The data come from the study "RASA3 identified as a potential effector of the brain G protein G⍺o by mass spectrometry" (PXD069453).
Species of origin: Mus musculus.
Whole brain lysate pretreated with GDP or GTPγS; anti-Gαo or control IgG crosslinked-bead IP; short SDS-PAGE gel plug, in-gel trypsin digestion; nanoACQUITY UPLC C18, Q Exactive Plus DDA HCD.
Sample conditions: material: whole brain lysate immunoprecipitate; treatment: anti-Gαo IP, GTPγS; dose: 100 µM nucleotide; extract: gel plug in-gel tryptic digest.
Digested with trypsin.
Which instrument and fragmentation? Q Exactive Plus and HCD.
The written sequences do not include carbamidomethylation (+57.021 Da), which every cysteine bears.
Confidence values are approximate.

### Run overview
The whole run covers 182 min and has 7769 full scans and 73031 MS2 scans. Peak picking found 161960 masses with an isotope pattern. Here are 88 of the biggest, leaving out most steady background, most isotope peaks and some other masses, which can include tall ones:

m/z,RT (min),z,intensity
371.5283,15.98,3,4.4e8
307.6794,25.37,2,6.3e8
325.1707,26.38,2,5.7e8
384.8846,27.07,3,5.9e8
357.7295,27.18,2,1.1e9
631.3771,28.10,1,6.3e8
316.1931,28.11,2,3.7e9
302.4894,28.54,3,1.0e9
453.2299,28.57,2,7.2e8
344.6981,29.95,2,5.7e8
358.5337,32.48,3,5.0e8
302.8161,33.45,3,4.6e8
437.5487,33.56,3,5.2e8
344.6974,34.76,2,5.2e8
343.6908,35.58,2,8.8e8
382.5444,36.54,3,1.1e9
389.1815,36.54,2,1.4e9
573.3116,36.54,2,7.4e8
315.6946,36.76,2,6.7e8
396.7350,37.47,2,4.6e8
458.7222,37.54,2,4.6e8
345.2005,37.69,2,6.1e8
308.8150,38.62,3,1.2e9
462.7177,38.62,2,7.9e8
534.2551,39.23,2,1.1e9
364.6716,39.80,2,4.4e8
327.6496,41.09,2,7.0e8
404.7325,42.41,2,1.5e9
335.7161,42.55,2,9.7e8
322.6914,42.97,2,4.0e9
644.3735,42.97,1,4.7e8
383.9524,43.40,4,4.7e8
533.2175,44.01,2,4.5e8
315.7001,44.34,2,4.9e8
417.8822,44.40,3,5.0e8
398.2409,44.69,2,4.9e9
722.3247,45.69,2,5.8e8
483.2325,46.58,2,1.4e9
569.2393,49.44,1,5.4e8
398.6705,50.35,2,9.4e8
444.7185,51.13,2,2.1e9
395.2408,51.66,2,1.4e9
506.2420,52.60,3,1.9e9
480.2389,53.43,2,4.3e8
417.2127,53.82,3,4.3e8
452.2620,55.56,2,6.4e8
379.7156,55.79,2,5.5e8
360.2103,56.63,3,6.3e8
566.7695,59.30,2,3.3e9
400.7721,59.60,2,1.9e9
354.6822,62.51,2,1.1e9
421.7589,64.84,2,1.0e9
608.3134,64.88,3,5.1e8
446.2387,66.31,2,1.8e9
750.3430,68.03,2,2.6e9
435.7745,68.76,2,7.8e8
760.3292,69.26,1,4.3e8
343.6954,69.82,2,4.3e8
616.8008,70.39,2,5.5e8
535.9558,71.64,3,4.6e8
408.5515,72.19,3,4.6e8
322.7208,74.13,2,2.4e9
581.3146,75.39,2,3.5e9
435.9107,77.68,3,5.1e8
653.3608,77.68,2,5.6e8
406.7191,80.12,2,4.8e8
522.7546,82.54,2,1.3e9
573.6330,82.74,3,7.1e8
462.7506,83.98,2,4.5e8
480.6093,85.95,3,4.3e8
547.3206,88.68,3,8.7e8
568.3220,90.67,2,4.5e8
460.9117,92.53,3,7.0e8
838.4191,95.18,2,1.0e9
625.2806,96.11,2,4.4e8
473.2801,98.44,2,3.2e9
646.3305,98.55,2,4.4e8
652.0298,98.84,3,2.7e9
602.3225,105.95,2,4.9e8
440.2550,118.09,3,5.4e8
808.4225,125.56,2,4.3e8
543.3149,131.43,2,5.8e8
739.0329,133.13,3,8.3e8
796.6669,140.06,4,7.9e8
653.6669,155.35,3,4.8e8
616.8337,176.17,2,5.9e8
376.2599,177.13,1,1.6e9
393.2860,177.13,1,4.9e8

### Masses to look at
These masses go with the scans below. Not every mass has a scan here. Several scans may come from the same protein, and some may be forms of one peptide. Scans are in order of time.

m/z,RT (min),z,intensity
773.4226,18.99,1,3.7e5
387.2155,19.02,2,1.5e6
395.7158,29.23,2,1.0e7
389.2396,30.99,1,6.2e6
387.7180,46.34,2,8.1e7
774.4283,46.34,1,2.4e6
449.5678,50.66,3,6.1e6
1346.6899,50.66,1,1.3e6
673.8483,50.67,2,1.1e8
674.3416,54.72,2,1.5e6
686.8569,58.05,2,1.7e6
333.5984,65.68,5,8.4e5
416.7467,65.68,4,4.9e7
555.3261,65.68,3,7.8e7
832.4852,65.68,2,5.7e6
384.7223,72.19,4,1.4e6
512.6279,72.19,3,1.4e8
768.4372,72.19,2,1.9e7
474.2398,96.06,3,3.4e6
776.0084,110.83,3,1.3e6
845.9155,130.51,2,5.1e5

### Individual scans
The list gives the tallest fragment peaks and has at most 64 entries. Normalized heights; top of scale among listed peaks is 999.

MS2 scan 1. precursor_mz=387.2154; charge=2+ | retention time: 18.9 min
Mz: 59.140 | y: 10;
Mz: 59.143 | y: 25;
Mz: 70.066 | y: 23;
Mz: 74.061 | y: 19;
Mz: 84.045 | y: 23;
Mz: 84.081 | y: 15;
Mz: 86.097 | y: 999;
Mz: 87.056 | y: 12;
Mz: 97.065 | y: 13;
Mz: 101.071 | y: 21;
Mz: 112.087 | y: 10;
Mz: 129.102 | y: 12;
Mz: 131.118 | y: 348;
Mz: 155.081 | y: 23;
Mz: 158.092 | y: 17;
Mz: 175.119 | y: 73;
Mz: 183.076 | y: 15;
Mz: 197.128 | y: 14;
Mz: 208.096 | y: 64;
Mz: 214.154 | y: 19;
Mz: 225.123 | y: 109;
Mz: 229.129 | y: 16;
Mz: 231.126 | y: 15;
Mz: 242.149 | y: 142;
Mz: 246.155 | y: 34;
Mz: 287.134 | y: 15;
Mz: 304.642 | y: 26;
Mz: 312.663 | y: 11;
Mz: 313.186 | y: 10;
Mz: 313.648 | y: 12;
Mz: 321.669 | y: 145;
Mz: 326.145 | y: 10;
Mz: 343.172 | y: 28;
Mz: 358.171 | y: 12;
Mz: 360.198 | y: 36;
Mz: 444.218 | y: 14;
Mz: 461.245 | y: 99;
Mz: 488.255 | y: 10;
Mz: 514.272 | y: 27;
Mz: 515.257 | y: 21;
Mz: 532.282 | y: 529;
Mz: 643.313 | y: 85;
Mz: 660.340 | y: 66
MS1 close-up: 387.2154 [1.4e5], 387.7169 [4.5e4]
Candidates:
1. LQATNAR, very strong, 99%
Fragment annotation: immonium T (74.061) | immonium Q-NH3 (84.045) | immonium L/I (86.097) | immonium N (87.056) | immonium Q (101.071) | immonium R-NH3 (112.087) | y1-NH3+ (158.092) | y1+ (175.119) | a2+ (214.154) | b2-NH3+ (225.123) | y2-NH3+ (229.129) | y4++ (231.126) | b2+ (242.149) | y2+ (246.155) | int(ATN) (287.134) | b3+ (313.186) | y6-H2O++ (321.669) | y3-NH3+ (343.172) | int(ATNA) (358.171) | y3+ (360.198) | y4-NH3+ (444.218) | y4+ (461.245) | y5-H2O+ (514.272) | y5-NH3+ (515.257) | y5+ (532.282) | y6-NH3+ (643.313) | y6+ (660.340)

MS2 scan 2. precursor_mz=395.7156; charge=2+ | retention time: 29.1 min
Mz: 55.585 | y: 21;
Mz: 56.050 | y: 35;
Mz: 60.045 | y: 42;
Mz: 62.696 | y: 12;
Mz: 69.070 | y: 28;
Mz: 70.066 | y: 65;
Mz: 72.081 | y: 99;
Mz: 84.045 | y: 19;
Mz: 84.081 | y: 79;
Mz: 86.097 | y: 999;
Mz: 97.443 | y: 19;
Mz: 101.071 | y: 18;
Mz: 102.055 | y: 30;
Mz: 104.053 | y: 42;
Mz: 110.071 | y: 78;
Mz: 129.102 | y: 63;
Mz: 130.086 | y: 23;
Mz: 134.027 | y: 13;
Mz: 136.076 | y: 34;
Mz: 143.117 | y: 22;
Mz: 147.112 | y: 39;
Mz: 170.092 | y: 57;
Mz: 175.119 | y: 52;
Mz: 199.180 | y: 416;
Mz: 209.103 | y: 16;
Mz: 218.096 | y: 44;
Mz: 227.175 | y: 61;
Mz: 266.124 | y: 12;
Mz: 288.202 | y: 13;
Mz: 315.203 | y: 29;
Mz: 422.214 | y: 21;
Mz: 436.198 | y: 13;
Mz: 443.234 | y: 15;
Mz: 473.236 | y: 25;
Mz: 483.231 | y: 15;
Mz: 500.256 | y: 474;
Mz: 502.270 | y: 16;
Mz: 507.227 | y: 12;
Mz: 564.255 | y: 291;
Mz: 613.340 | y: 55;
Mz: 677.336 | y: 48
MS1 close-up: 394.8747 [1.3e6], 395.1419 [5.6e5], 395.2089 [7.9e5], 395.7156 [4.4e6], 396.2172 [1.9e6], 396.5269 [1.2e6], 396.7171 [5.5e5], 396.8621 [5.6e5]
Candidates:
1. IIGANM(ox)R, very strong, 99%
Fragment annotation: immonium L/I (86.097) | immonium M (104.053) | y1+ (175.119) | a2+ (199.180) | b2+ (227.175) | y3+ (436.198) | y4-CH4SO+ (443.234) | y5-CH4SO+ (500.256) | y4+ (507.227) | y5+ (564.255) | y6-CH4SO+ (613.340) | y6+ (677.336)

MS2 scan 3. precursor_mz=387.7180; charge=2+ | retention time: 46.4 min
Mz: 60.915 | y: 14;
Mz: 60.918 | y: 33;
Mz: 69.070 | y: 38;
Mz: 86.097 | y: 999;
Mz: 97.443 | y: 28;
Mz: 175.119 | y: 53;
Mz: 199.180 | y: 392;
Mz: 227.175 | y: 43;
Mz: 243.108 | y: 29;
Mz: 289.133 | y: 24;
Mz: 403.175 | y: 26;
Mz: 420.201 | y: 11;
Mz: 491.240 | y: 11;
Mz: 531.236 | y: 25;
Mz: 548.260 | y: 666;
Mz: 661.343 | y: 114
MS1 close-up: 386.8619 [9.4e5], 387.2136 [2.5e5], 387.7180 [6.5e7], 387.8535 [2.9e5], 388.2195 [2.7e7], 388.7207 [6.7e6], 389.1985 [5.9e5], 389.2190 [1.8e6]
Against scan 2, this peptide measures about 16.00 Da lighter. The peaks in common include that scan's b2+ and y1+. Shifted by that mass: that scan's y3+ to 420.201, y4+ to 491.240, y5+ to 548.260, y6+ to 661.343.
Candidates:
1. IIGANMR, very strong, 99%
Fragment annotation: immonium L/I (86.097) | y1+ (175.119) | a2+ (199.180) | b2+ (227.175) | int(GAN) (243.108) | y2-NH3+ (289.133) | y3-NH3+ (403.175) | y3+ (420.201) | y4+ (491.240) | y5-NH3+ (531.236) | y5+ (548.260) | y6+ (661.343)

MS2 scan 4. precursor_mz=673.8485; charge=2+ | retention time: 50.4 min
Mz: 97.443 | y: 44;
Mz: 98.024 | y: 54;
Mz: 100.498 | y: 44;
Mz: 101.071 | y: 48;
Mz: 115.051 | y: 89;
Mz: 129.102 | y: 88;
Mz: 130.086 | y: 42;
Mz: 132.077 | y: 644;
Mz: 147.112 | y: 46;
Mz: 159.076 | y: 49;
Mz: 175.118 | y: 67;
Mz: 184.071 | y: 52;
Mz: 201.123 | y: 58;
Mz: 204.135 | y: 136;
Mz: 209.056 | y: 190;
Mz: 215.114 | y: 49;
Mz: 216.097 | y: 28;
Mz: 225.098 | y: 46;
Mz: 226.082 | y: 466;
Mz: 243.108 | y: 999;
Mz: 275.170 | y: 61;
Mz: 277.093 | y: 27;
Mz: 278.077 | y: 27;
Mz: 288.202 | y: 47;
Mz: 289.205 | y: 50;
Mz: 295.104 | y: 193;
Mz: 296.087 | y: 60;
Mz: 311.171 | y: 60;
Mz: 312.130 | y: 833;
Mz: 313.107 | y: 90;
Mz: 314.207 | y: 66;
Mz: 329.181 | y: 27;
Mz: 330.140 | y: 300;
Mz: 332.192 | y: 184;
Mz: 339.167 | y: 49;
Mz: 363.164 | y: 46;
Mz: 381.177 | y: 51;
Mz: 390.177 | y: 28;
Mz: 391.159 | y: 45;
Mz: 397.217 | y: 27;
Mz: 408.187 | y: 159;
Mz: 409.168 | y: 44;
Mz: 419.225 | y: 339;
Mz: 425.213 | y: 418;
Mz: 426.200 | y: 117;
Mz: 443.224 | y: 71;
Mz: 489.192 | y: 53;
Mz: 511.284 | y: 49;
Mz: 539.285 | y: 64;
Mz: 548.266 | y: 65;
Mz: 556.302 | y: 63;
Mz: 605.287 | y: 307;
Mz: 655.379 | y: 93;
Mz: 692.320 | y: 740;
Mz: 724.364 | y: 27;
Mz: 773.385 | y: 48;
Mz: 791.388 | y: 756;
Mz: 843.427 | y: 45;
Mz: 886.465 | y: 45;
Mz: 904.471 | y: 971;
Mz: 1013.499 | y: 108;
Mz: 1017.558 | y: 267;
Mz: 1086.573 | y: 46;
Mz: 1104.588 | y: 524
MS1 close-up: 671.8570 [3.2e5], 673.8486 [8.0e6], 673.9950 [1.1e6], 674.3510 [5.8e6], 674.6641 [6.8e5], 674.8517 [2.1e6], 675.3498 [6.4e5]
Candidates:
1. NQSIIVSGESGAGK, very strong, 99%
Fragment annotation: immonium Q (101.071) | y1-H2O+ (129.102) | y1-NH3+ (130.086) | y1+ (147.112) | int(SI) (201.123) | y2+ (204.135) | a2+ (215.114) | int(QS) (216.097) | b2-H2O+ (225.098) | b2-NH3+ (226.082) | b2+ (243.108) | y3+ (275.170) | int(QSI-H2O) (311.171) | b3-H2O+ (312.130) | int(SII) (314.207) | int(QSI) (329.181) | b3+ (330.140) | y4+ (332.192) | y5+ (419.225) | b4-H2O+ (425.213) | b4-NH3+ (426.200) | b4+ (443.224) | b5-NH3+ (539.285) | y6+ (548.266) | b5+ (556.302) | y7+ (605.287) | b6+ (655.379) | y8+ (692.320) | y9-H2O+ (773.385) | y9+ (791.388) | y10-H2O+ (886.465) | y10+ (904.471) | y11+ (1017.558) | y12-H2O+ (1086.573) | y12+ (1104.588)

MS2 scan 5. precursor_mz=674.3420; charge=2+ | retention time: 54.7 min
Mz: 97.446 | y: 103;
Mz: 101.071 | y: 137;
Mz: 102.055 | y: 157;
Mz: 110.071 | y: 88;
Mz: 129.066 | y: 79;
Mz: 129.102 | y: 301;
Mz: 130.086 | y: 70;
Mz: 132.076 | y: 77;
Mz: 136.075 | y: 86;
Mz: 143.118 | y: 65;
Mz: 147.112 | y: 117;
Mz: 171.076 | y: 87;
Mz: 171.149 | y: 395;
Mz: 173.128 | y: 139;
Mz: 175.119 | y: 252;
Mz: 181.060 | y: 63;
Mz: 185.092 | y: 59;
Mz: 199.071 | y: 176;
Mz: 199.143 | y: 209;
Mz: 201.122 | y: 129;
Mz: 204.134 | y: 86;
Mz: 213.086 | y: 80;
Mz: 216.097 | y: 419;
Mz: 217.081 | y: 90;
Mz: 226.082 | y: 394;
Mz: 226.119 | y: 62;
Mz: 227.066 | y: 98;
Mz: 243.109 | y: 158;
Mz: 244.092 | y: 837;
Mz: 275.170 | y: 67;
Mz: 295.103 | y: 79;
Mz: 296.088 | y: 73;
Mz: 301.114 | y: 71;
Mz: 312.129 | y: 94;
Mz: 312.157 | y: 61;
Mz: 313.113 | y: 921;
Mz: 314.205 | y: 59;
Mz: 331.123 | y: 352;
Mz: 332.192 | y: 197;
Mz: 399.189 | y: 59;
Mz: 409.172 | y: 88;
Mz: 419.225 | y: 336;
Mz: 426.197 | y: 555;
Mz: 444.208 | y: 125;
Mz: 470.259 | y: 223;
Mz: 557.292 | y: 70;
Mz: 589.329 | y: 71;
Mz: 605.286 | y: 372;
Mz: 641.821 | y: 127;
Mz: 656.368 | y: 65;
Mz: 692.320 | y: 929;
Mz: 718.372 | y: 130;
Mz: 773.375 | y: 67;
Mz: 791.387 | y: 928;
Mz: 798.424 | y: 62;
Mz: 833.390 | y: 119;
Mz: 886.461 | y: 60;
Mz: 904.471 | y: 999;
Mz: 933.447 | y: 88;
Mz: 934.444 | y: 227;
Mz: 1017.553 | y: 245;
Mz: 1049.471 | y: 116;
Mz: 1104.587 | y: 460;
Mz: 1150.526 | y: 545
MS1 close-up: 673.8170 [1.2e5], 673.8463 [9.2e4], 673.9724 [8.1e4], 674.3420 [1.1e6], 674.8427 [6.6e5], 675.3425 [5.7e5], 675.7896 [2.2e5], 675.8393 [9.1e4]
Against scan 4, the neutral mass is about 0.99 Da heavier. Recurring here: that scan's y4+, y5+, y7+, y8+, y9+, y10+, y11+ and y12+. Moved by the same mass: that scan's b2+ to 244.092, b3+ to 331.123, b4+ to 444.208, b5+ to 557.292.
Candidates:
1. N(deam)QSIIVSGESGAGK, strong, 85%
2. NQ(deam)SIIVSGESGAGK, very weak, 10%
Fragment annotation for the leading candidate: immonium Q (101.071) | immonium E (102.055) | int(GA) (129.066) | y1-H2O+ (129.102) | y1-NH3+ (130.086) | y1+ (147.112) | int(SI-CO) (173.128) | int(ES-H2O) (199.071) | int(SI) (201.122) | y2+ (204.134) | a2+ (216.097) | int(ES) (217.081) | b2-H2O+ (226.082) | b2-NH3+ (227.066) | b2+ (244.092) | y3+ (275.170) | b3-H2O+ (313.113) | int(SII) (314.205) | b3+ (331.123) | y4+ (332.192) | y5+ (419.225) | b4-H2O+ (426.197) | b4+ (444.208) | b5+ (557.292) | y7+ (605.286) | y8+ (692.320) | y9-H2O+ (773.375) | y9+ (791.387) | y10-H2O+ (886.461) | y10+ (904.471) | y11+ (1017.553) | y12+ (1104.587)

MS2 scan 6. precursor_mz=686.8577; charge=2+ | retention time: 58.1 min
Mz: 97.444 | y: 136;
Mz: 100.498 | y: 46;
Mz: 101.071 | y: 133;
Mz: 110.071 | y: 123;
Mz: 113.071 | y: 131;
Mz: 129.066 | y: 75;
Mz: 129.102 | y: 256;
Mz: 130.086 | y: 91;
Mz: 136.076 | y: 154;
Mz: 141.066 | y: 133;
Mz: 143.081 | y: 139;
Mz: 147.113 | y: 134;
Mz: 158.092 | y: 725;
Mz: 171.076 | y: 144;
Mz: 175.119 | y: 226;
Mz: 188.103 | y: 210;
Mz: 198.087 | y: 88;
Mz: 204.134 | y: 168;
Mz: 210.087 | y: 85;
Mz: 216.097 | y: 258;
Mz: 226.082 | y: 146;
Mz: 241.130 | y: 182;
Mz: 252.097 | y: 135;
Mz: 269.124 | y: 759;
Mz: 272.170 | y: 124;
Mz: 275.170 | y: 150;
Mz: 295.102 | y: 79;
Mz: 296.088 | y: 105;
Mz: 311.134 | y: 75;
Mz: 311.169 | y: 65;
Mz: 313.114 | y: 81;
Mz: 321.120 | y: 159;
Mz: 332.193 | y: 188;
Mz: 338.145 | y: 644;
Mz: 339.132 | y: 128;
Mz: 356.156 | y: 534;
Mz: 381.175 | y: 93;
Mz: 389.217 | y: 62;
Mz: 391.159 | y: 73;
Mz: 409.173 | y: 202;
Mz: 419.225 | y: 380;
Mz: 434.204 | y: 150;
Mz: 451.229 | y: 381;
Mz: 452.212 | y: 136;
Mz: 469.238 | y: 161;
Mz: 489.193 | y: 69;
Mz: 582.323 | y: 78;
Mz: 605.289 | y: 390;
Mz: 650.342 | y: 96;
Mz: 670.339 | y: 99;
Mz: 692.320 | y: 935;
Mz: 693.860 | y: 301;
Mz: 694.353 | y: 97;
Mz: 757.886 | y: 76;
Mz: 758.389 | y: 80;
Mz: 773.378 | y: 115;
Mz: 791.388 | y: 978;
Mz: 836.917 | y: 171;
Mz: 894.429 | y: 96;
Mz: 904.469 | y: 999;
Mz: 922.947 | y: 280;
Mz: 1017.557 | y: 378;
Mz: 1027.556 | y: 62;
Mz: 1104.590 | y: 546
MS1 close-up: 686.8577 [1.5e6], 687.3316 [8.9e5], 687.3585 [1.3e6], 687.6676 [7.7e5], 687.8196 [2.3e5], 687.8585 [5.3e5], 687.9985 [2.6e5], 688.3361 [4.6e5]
Relative to scan 4, the neutral mass is about 26.02 Da heavier. The peaks in common include that scan's y4+, y5+, y7+, y8+, y9+, y10+, y11+ and y12+. Shifted by that mass: that scan's b2+ to 269.124, b3+ to 356.156, b4+ to 469.238, b5+ to 582.323.
Candidates:
1. (+26)-NQSIIVSGESGAGK, strong, 85%
Fragment annotation: immonium Q (101.071) | a1+ (113.071) | int(GA) (129.066) | y1-H2O+ (129.102) | y1-NH3+ (130.086) | b1+ (141.066) | y1+ (147.113) | int(QS-CO) (188.103) | int(QS-H2O) (198.087) | y2+ (204.134) | int(QS) (216.097) | a2+ (241.130) | b2-NH3+ (252.097) | b2+ (269.124) | y3+ (275.170) | y4+ (332.193) | b3-H2O+ (338.145) | b3-NH3+ (339.132) | b3+ (356.156) | y5+ (419.225) | b4-H2O+ (451.229) | b4-NH3+ (452.212) | b4+ (469.238) | b5+ (582.323) | y7+ (605.289) | y8+ (692.320) | y9-H2O+ (773.378) | y9+ (791.388) | y10+ (904.469) | y11+ (1017.557) | y12+ (1104.590)

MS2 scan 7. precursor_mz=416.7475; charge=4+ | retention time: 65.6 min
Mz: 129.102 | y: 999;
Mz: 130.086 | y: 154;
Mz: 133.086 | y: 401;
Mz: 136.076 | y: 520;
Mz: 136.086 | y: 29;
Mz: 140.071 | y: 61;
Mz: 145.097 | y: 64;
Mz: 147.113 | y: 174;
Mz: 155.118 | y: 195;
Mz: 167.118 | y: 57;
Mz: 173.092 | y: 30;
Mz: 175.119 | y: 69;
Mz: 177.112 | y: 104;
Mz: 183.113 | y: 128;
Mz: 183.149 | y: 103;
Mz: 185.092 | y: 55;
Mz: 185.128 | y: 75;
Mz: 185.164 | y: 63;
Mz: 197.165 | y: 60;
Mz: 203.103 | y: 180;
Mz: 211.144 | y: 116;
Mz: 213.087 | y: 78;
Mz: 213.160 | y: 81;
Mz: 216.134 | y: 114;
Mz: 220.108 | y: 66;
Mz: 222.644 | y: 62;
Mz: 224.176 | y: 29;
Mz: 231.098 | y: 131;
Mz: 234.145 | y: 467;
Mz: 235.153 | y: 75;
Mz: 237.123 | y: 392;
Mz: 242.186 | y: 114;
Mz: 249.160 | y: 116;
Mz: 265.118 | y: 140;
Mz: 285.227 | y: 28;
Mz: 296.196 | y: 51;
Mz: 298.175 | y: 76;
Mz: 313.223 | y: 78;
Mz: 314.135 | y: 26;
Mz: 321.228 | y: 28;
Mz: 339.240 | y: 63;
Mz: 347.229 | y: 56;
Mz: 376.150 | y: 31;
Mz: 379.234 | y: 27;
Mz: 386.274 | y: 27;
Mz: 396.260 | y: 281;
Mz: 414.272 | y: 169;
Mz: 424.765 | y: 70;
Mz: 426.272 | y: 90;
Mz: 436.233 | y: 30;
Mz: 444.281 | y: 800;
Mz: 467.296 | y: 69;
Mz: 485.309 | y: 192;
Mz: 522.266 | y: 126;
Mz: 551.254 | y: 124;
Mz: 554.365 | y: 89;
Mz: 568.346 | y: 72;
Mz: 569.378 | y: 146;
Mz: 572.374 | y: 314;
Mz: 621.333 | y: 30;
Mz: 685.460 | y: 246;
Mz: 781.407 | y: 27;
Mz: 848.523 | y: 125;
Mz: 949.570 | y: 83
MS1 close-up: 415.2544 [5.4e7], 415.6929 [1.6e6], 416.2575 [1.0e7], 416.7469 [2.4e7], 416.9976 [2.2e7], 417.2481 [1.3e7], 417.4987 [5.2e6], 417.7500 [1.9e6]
Candidates:
1. KLATATETYIKPISK, very strong, 99%
Fragment annotation: y1-H2O+ (129.102) | y1-NH3+ (130.086) | immonium Y (136.076) | int(AT-CO) (145.097) | y1+ (147.113) | int(AT) (173.092) | int(PI-CO) (183.149) | int(LA) (185.128) | int(TE-CO) (203.103) | int(PI) (211.144) | int(TE-H2O) (213.087) | y2-H2O+ (216.134) | y4++ (222.644) | b2-H2O+ (224.176) | int(TE) (231.098) | y2+ (234.145) | int(TY-CO) (237.123) | b2+ (242.186) | int(TY) (265.118) | a3+ (285.227) | b3-NH3+ (296.196) | int(PIS) (298.175) | b3+ (313.223) | int(IKP) (339.240) | y3+ (347.229) | a4+ (386.274) | b4-H2O+ (396.260) | b4+ (414.272) | y7++ (424.765) | y4-H2O+ (426.272) | y4+ (444.281) | b5-H2O+ (467.296) | b5+ (485.309) | y5-H2O+ (554.365) | b6-H2O+ (568.346) | y5+ (572.374) | y6+ (685.460) | y7+ (848.523) | y8+ (949.570)

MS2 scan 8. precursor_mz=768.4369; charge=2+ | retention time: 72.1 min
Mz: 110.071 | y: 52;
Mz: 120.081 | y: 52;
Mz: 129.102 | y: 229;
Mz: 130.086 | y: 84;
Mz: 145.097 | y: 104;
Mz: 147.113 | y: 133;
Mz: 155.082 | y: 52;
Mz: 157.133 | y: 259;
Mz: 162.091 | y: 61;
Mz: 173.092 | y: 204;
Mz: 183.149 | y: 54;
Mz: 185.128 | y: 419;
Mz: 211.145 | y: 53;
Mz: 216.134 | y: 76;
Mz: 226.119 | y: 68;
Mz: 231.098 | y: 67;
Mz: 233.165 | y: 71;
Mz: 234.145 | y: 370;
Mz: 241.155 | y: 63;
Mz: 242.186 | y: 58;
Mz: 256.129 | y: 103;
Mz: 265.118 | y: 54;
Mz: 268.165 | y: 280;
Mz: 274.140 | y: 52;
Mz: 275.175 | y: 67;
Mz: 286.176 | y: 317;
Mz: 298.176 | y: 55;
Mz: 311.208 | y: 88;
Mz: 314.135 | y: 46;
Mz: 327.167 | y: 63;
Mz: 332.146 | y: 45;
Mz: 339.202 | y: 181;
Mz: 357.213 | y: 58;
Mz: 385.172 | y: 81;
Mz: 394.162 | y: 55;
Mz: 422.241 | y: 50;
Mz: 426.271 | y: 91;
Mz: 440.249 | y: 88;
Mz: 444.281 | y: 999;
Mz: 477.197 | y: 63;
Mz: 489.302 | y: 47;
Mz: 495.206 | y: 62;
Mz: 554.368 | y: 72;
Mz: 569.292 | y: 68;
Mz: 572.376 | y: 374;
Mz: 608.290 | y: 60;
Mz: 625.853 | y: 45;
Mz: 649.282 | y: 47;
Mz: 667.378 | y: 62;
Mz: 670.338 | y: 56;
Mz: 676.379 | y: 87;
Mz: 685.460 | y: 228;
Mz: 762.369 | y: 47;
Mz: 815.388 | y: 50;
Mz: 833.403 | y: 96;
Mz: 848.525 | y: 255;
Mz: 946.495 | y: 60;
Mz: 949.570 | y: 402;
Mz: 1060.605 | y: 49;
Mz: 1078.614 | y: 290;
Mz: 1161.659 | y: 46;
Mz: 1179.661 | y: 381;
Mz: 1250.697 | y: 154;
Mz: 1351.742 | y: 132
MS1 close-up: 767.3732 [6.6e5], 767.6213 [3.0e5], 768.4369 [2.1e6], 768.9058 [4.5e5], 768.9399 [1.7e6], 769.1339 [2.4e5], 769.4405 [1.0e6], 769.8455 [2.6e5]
Against scan 7, this peptide measures about 128.10 Da lighter. Recurring here: scan 7's y1+, y2+, y4+, y5+, y6+, y7+ and y8+. Moved by the same mass: that scan's b4+ to 286.176 (b3+ here), b5+ to 357.213 (b4+ here).
Candidates:
1. LATATETYIKPISK, very strong, 99%
Fragment annotation: y1-H2O+ (129.102) | y1-NH3+ (130.086) | int(AT-CO) (145.097) | y1+ (147.113) | int(AT-H2O) (155.082) | a2+ (157.133) | int(AT) (173.092) | int(PI-CO) (183.149) | b2+ (185.128) | int(PI) (211.145) | y2-H2O+ (216.134) | int(TE) (231.098) | y2+ (234.145) | int(IK) (242.186) | int(TAT-H2O) (256.129) | int(TY) (265.118) | b3-H2O+ (268.165) | int(TAT) (274.140) | b3+ (286.176) | int(PIS) (298.176) | int(TET-H2O) (314.135) | int(TET) (332.146) | b4-H2O+ (339.202) | b4+ (357.213) | int(ETY) (394.162) | y4-H2O+ (426.271) | b5-H2O+ (440.249) | y4+ (444.281) | int(TETY) (495.206) | y5-H2O+ (554.368) | b6-H2O+ (569.292) | y5+ (572.376) | y11++ (625.853) | y12-H2O++ (667.378) | b7-H2O+ (670.338) | y12++ (676.379) | y6+ (685.460) | b8-H2O+ (833.403) | y7+ (848.525) | b9-H2O+ (946.495) | y8+ (949.570) | y9-H2O+ (1060.605) | y9+ (1078.614) | y10-H2O+ (1161.659) | y10+ (1179.661) | y11+ (1250.697) | y12+ (1351.742)

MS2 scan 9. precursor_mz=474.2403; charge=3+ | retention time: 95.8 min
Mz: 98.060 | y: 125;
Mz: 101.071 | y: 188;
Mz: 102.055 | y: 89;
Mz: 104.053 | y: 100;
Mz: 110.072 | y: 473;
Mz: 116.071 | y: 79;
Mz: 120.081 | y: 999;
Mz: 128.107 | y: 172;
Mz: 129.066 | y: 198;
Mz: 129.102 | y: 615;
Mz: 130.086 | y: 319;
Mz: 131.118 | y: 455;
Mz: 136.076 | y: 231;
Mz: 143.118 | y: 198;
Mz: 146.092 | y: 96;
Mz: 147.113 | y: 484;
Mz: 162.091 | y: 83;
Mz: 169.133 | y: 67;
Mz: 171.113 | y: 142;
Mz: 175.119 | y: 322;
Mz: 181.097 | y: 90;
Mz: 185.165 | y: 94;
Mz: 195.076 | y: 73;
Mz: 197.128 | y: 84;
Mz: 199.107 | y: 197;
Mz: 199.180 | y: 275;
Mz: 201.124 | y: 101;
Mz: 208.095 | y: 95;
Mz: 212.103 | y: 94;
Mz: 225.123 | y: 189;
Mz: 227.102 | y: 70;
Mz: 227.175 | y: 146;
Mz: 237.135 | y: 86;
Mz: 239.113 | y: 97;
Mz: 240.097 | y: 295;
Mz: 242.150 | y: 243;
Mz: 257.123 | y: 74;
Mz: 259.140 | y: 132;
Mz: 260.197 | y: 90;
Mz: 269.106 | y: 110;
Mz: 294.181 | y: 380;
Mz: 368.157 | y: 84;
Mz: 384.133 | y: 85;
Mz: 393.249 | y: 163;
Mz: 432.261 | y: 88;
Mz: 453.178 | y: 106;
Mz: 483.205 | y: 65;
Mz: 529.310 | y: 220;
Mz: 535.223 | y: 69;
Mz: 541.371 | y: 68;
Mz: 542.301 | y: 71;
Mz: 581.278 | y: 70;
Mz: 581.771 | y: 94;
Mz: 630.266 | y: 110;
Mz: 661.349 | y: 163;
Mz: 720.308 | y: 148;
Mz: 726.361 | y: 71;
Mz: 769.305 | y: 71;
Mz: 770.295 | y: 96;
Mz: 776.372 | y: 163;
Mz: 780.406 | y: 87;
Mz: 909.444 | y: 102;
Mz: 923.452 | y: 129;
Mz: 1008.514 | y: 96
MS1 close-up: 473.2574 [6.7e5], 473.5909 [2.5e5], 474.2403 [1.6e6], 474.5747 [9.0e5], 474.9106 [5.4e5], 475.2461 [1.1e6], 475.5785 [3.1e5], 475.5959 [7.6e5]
Candidates:
1. LQQQFN(deam)MHVFK, very strong, 99%
Fragment annotation: immonium Q (101.071) | immonium M (104.053) | immonium H (110.072) | immonium F (120.081) | y1-H2O+ (129.102) | y1-NH3+ (130.086) | y1+ (147.113) | y3++ (197.128) | b2-NH3+ (225.123) | b2+ (242.150) | y2+ (294.181) | int(N(deam)MH) (384.133) | y3+ (393.249) | int(N(deam)MHV) (483.205) | y9-NH3++ (581.771) | y5+ (661.349) | y6+ (776.372) | y7+ (923.452)

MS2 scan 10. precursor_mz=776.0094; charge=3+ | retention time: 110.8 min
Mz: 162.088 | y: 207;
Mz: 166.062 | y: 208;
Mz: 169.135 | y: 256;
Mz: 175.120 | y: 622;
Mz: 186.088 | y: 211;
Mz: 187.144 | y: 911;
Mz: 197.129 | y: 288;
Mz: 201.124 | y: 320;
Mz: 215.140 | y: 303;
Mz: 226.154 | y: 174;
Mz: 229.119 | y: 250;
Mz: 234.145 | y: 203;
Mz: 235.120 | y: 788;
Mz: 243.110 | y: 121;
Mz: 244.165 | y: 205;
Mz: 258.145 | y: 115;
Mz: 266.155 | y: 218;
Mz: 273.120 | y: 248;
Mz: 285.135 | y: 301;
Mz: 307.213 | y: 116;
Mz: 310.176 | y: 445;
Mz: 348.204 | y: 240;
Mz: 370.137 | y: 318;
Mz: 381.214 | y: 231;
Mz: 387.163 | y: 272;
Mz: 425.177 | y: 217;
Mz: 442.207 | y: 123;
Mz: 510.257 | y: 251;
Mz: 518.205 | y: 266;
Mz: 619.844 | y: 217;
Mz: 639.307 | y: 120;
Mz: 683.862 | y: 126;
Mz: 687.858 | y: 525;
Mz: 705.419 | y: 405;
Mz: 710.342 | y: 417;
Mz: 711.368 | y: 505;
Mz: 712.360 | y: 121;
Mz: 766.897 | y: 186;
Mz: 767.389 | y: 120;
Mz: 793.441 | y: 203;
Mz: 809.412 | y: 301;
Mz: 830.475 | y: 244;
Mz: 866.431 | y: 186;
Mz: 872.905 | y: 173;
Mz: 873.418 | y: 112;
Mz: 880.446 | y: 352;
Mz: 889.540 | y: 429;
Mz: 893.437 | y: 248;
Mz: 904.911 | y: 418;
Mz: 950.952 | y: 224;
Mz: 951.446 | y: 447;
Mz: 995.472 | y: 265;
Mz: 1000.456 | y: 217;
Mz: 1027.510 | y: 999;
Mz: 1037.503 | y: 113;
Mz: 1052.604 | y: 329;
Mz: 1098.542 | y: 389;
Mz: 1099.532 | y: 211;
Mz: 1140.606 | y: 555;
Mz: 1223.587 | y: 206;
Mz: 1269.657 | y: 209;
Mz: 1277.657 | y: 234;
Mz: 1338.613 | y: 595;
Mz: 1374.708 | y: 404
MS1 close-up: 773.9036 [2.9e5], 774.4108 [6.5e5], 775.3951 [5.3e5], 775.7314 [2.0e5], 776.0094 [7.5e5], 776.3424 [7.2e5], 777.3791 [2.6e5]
Candidates:
1. SGQNMGDM(ox)DPHIFAVAEEAYK, very strong, 98%
Fragment annotation: b3+ (273.120) | y2+ (310.176) | int(PHI) (348.204) | b4-NH3+ (370.137) | y3+ (381.214) | b4+ (387.163) | y4+ (510.257) | b5+ (518.205) | y5+ (639.307) | y12++ (687.858) | y6+ (710.342) | y7+ (809.412) | y8+ (880.446) | y16++ (904.911) | y9+ (1027.510) | y10+ (1140.606) | y11+ (1277.657) | y12+ (1374.708)

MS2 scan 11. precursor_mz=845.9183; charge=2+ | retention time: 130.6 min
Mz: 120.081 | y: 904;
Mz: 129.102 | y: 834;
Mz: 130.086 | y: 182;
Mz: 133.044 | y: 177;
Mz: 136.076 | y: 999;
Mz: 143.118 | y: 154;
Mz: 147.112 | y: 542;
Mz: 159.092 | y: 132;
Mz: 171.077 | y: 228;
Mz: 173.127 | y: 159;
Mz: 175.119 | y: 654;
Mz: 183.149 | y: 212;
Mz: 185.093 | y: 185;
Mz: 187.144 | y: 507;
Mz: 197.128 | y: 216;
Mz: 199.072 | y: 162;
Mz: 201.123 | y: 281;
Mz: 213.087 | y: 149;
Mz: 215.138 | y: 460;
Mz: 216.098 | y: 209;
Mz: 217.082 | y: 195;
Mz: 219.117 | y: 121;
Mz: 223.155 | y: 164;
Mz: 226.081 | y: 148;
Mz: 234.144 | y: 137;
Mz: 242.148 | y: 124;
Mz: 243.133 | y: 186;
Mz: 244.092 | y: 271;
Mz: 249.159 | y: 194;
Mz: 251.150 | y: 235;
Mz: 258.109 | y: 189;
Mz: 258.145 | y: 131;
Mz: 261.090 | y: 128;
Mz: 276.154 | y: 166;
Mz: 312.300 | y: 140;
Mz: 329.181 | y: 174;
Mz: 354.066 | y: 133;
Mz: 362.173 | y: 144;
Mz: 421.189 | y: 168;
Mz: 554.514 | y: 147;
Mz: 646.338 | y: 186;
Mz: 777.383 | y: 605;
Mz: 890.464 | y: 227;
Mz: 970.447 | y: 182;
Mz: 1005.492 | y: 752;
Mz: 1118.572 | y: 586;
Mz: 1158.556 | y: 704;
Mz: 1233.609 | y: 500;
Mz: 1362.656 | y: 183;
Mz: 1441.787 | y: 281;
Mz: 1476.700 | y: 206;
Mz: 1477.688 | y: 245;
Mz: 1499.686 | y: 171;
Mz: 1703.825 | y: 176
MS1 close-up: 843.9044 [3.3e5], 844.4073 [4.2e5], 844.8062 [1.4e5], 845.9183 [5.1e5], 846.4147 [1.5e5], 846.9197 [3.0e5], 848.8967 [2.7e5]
Candidates:
1. LTNEN(deam)LDLMEQLEK, very strong, 99%
Fragment annotation: y1-H2O+ (129.102) | y1-NH3+ (130.086) | y1+ (147.112) | a2+ (187.144) | b2-H2O+ (197.128) | b2+ (215.138) | y2-H2O+ (258.145) | y2+ (276.154) | b3+ (329.181) | y5+ (646.338) | y6+ (777.383) | y7+ (890.464) | y8+ (1005.492) | y9+ (1118.572) | y10+ (1233.609) | y11+ (1362.656) | y12+ (1476.700)

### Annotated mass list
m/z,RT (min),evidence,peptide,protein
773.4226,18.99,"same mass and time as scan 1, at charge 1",LQATNAR,Myo5a
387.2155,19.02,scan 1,LQATNAR,Myo5a
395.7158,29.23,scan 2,IIGANM(ox)R,Myo5a (or a close relative)
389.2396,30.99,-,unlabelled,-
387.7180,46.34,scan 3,IIGANMR,Myo5a (or a close relative)
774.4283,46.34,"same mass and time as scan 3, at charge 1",IIGANMR,Myo5a (or a close relative)
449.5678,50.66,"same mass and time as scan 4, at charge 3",NQSIIVSGESGAGK,Myo5a (or a close relative)
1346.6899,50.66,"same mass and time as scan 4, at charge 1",NQSIIVSGESGAGK,Myo5a (or a close relative)
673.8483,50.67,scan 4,NQSIIVSGESGAGK,Myo5a (or a close relative)
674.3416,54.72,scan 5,N(deam)QSIIVSGESGAGK (site uncertain),Myo5a (or a close relative)
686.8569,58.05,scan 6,(+26)-NQSIIVSGESGAGK,Myo5a (or a close relative)
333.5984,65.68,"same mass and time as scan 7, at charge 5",KLATATETYIKPISK,Myo5a
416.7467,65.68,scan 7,KLATATETYIKPISK,Myo5a
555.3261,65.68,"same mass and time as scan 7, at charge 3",KLATATETYIKPISK,Myo5a
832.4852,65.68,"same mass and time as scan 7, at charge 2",KLATATETYIKPISK,Myo5a
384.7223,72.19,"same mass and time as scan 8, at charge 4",LATATETYIKPISK,Myo5a
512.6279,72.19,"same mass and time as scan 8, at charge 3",LATATETYIKPISK,Myo5a
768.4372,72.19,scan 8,LATATETYIKPISK,Myo5a
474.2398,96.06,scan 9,LQQQFN(deam)MHVFK,Myo5a
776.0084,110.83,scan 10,SGQNMGDM(ox)DPHIFAVAEEAYK,Myo5a (or a close relative)
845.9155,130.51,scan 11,LTNEN(deam)LDLMEQLEK,a variant or close relative of Myo5a

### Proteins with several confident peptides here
- Scans 1, 2, 3, 4, 5, 6, 7, 8, 9, 10 and 11: 8 peptides of Unconventional myosin-Va (Myo5a, Q99104) or of its close relatives.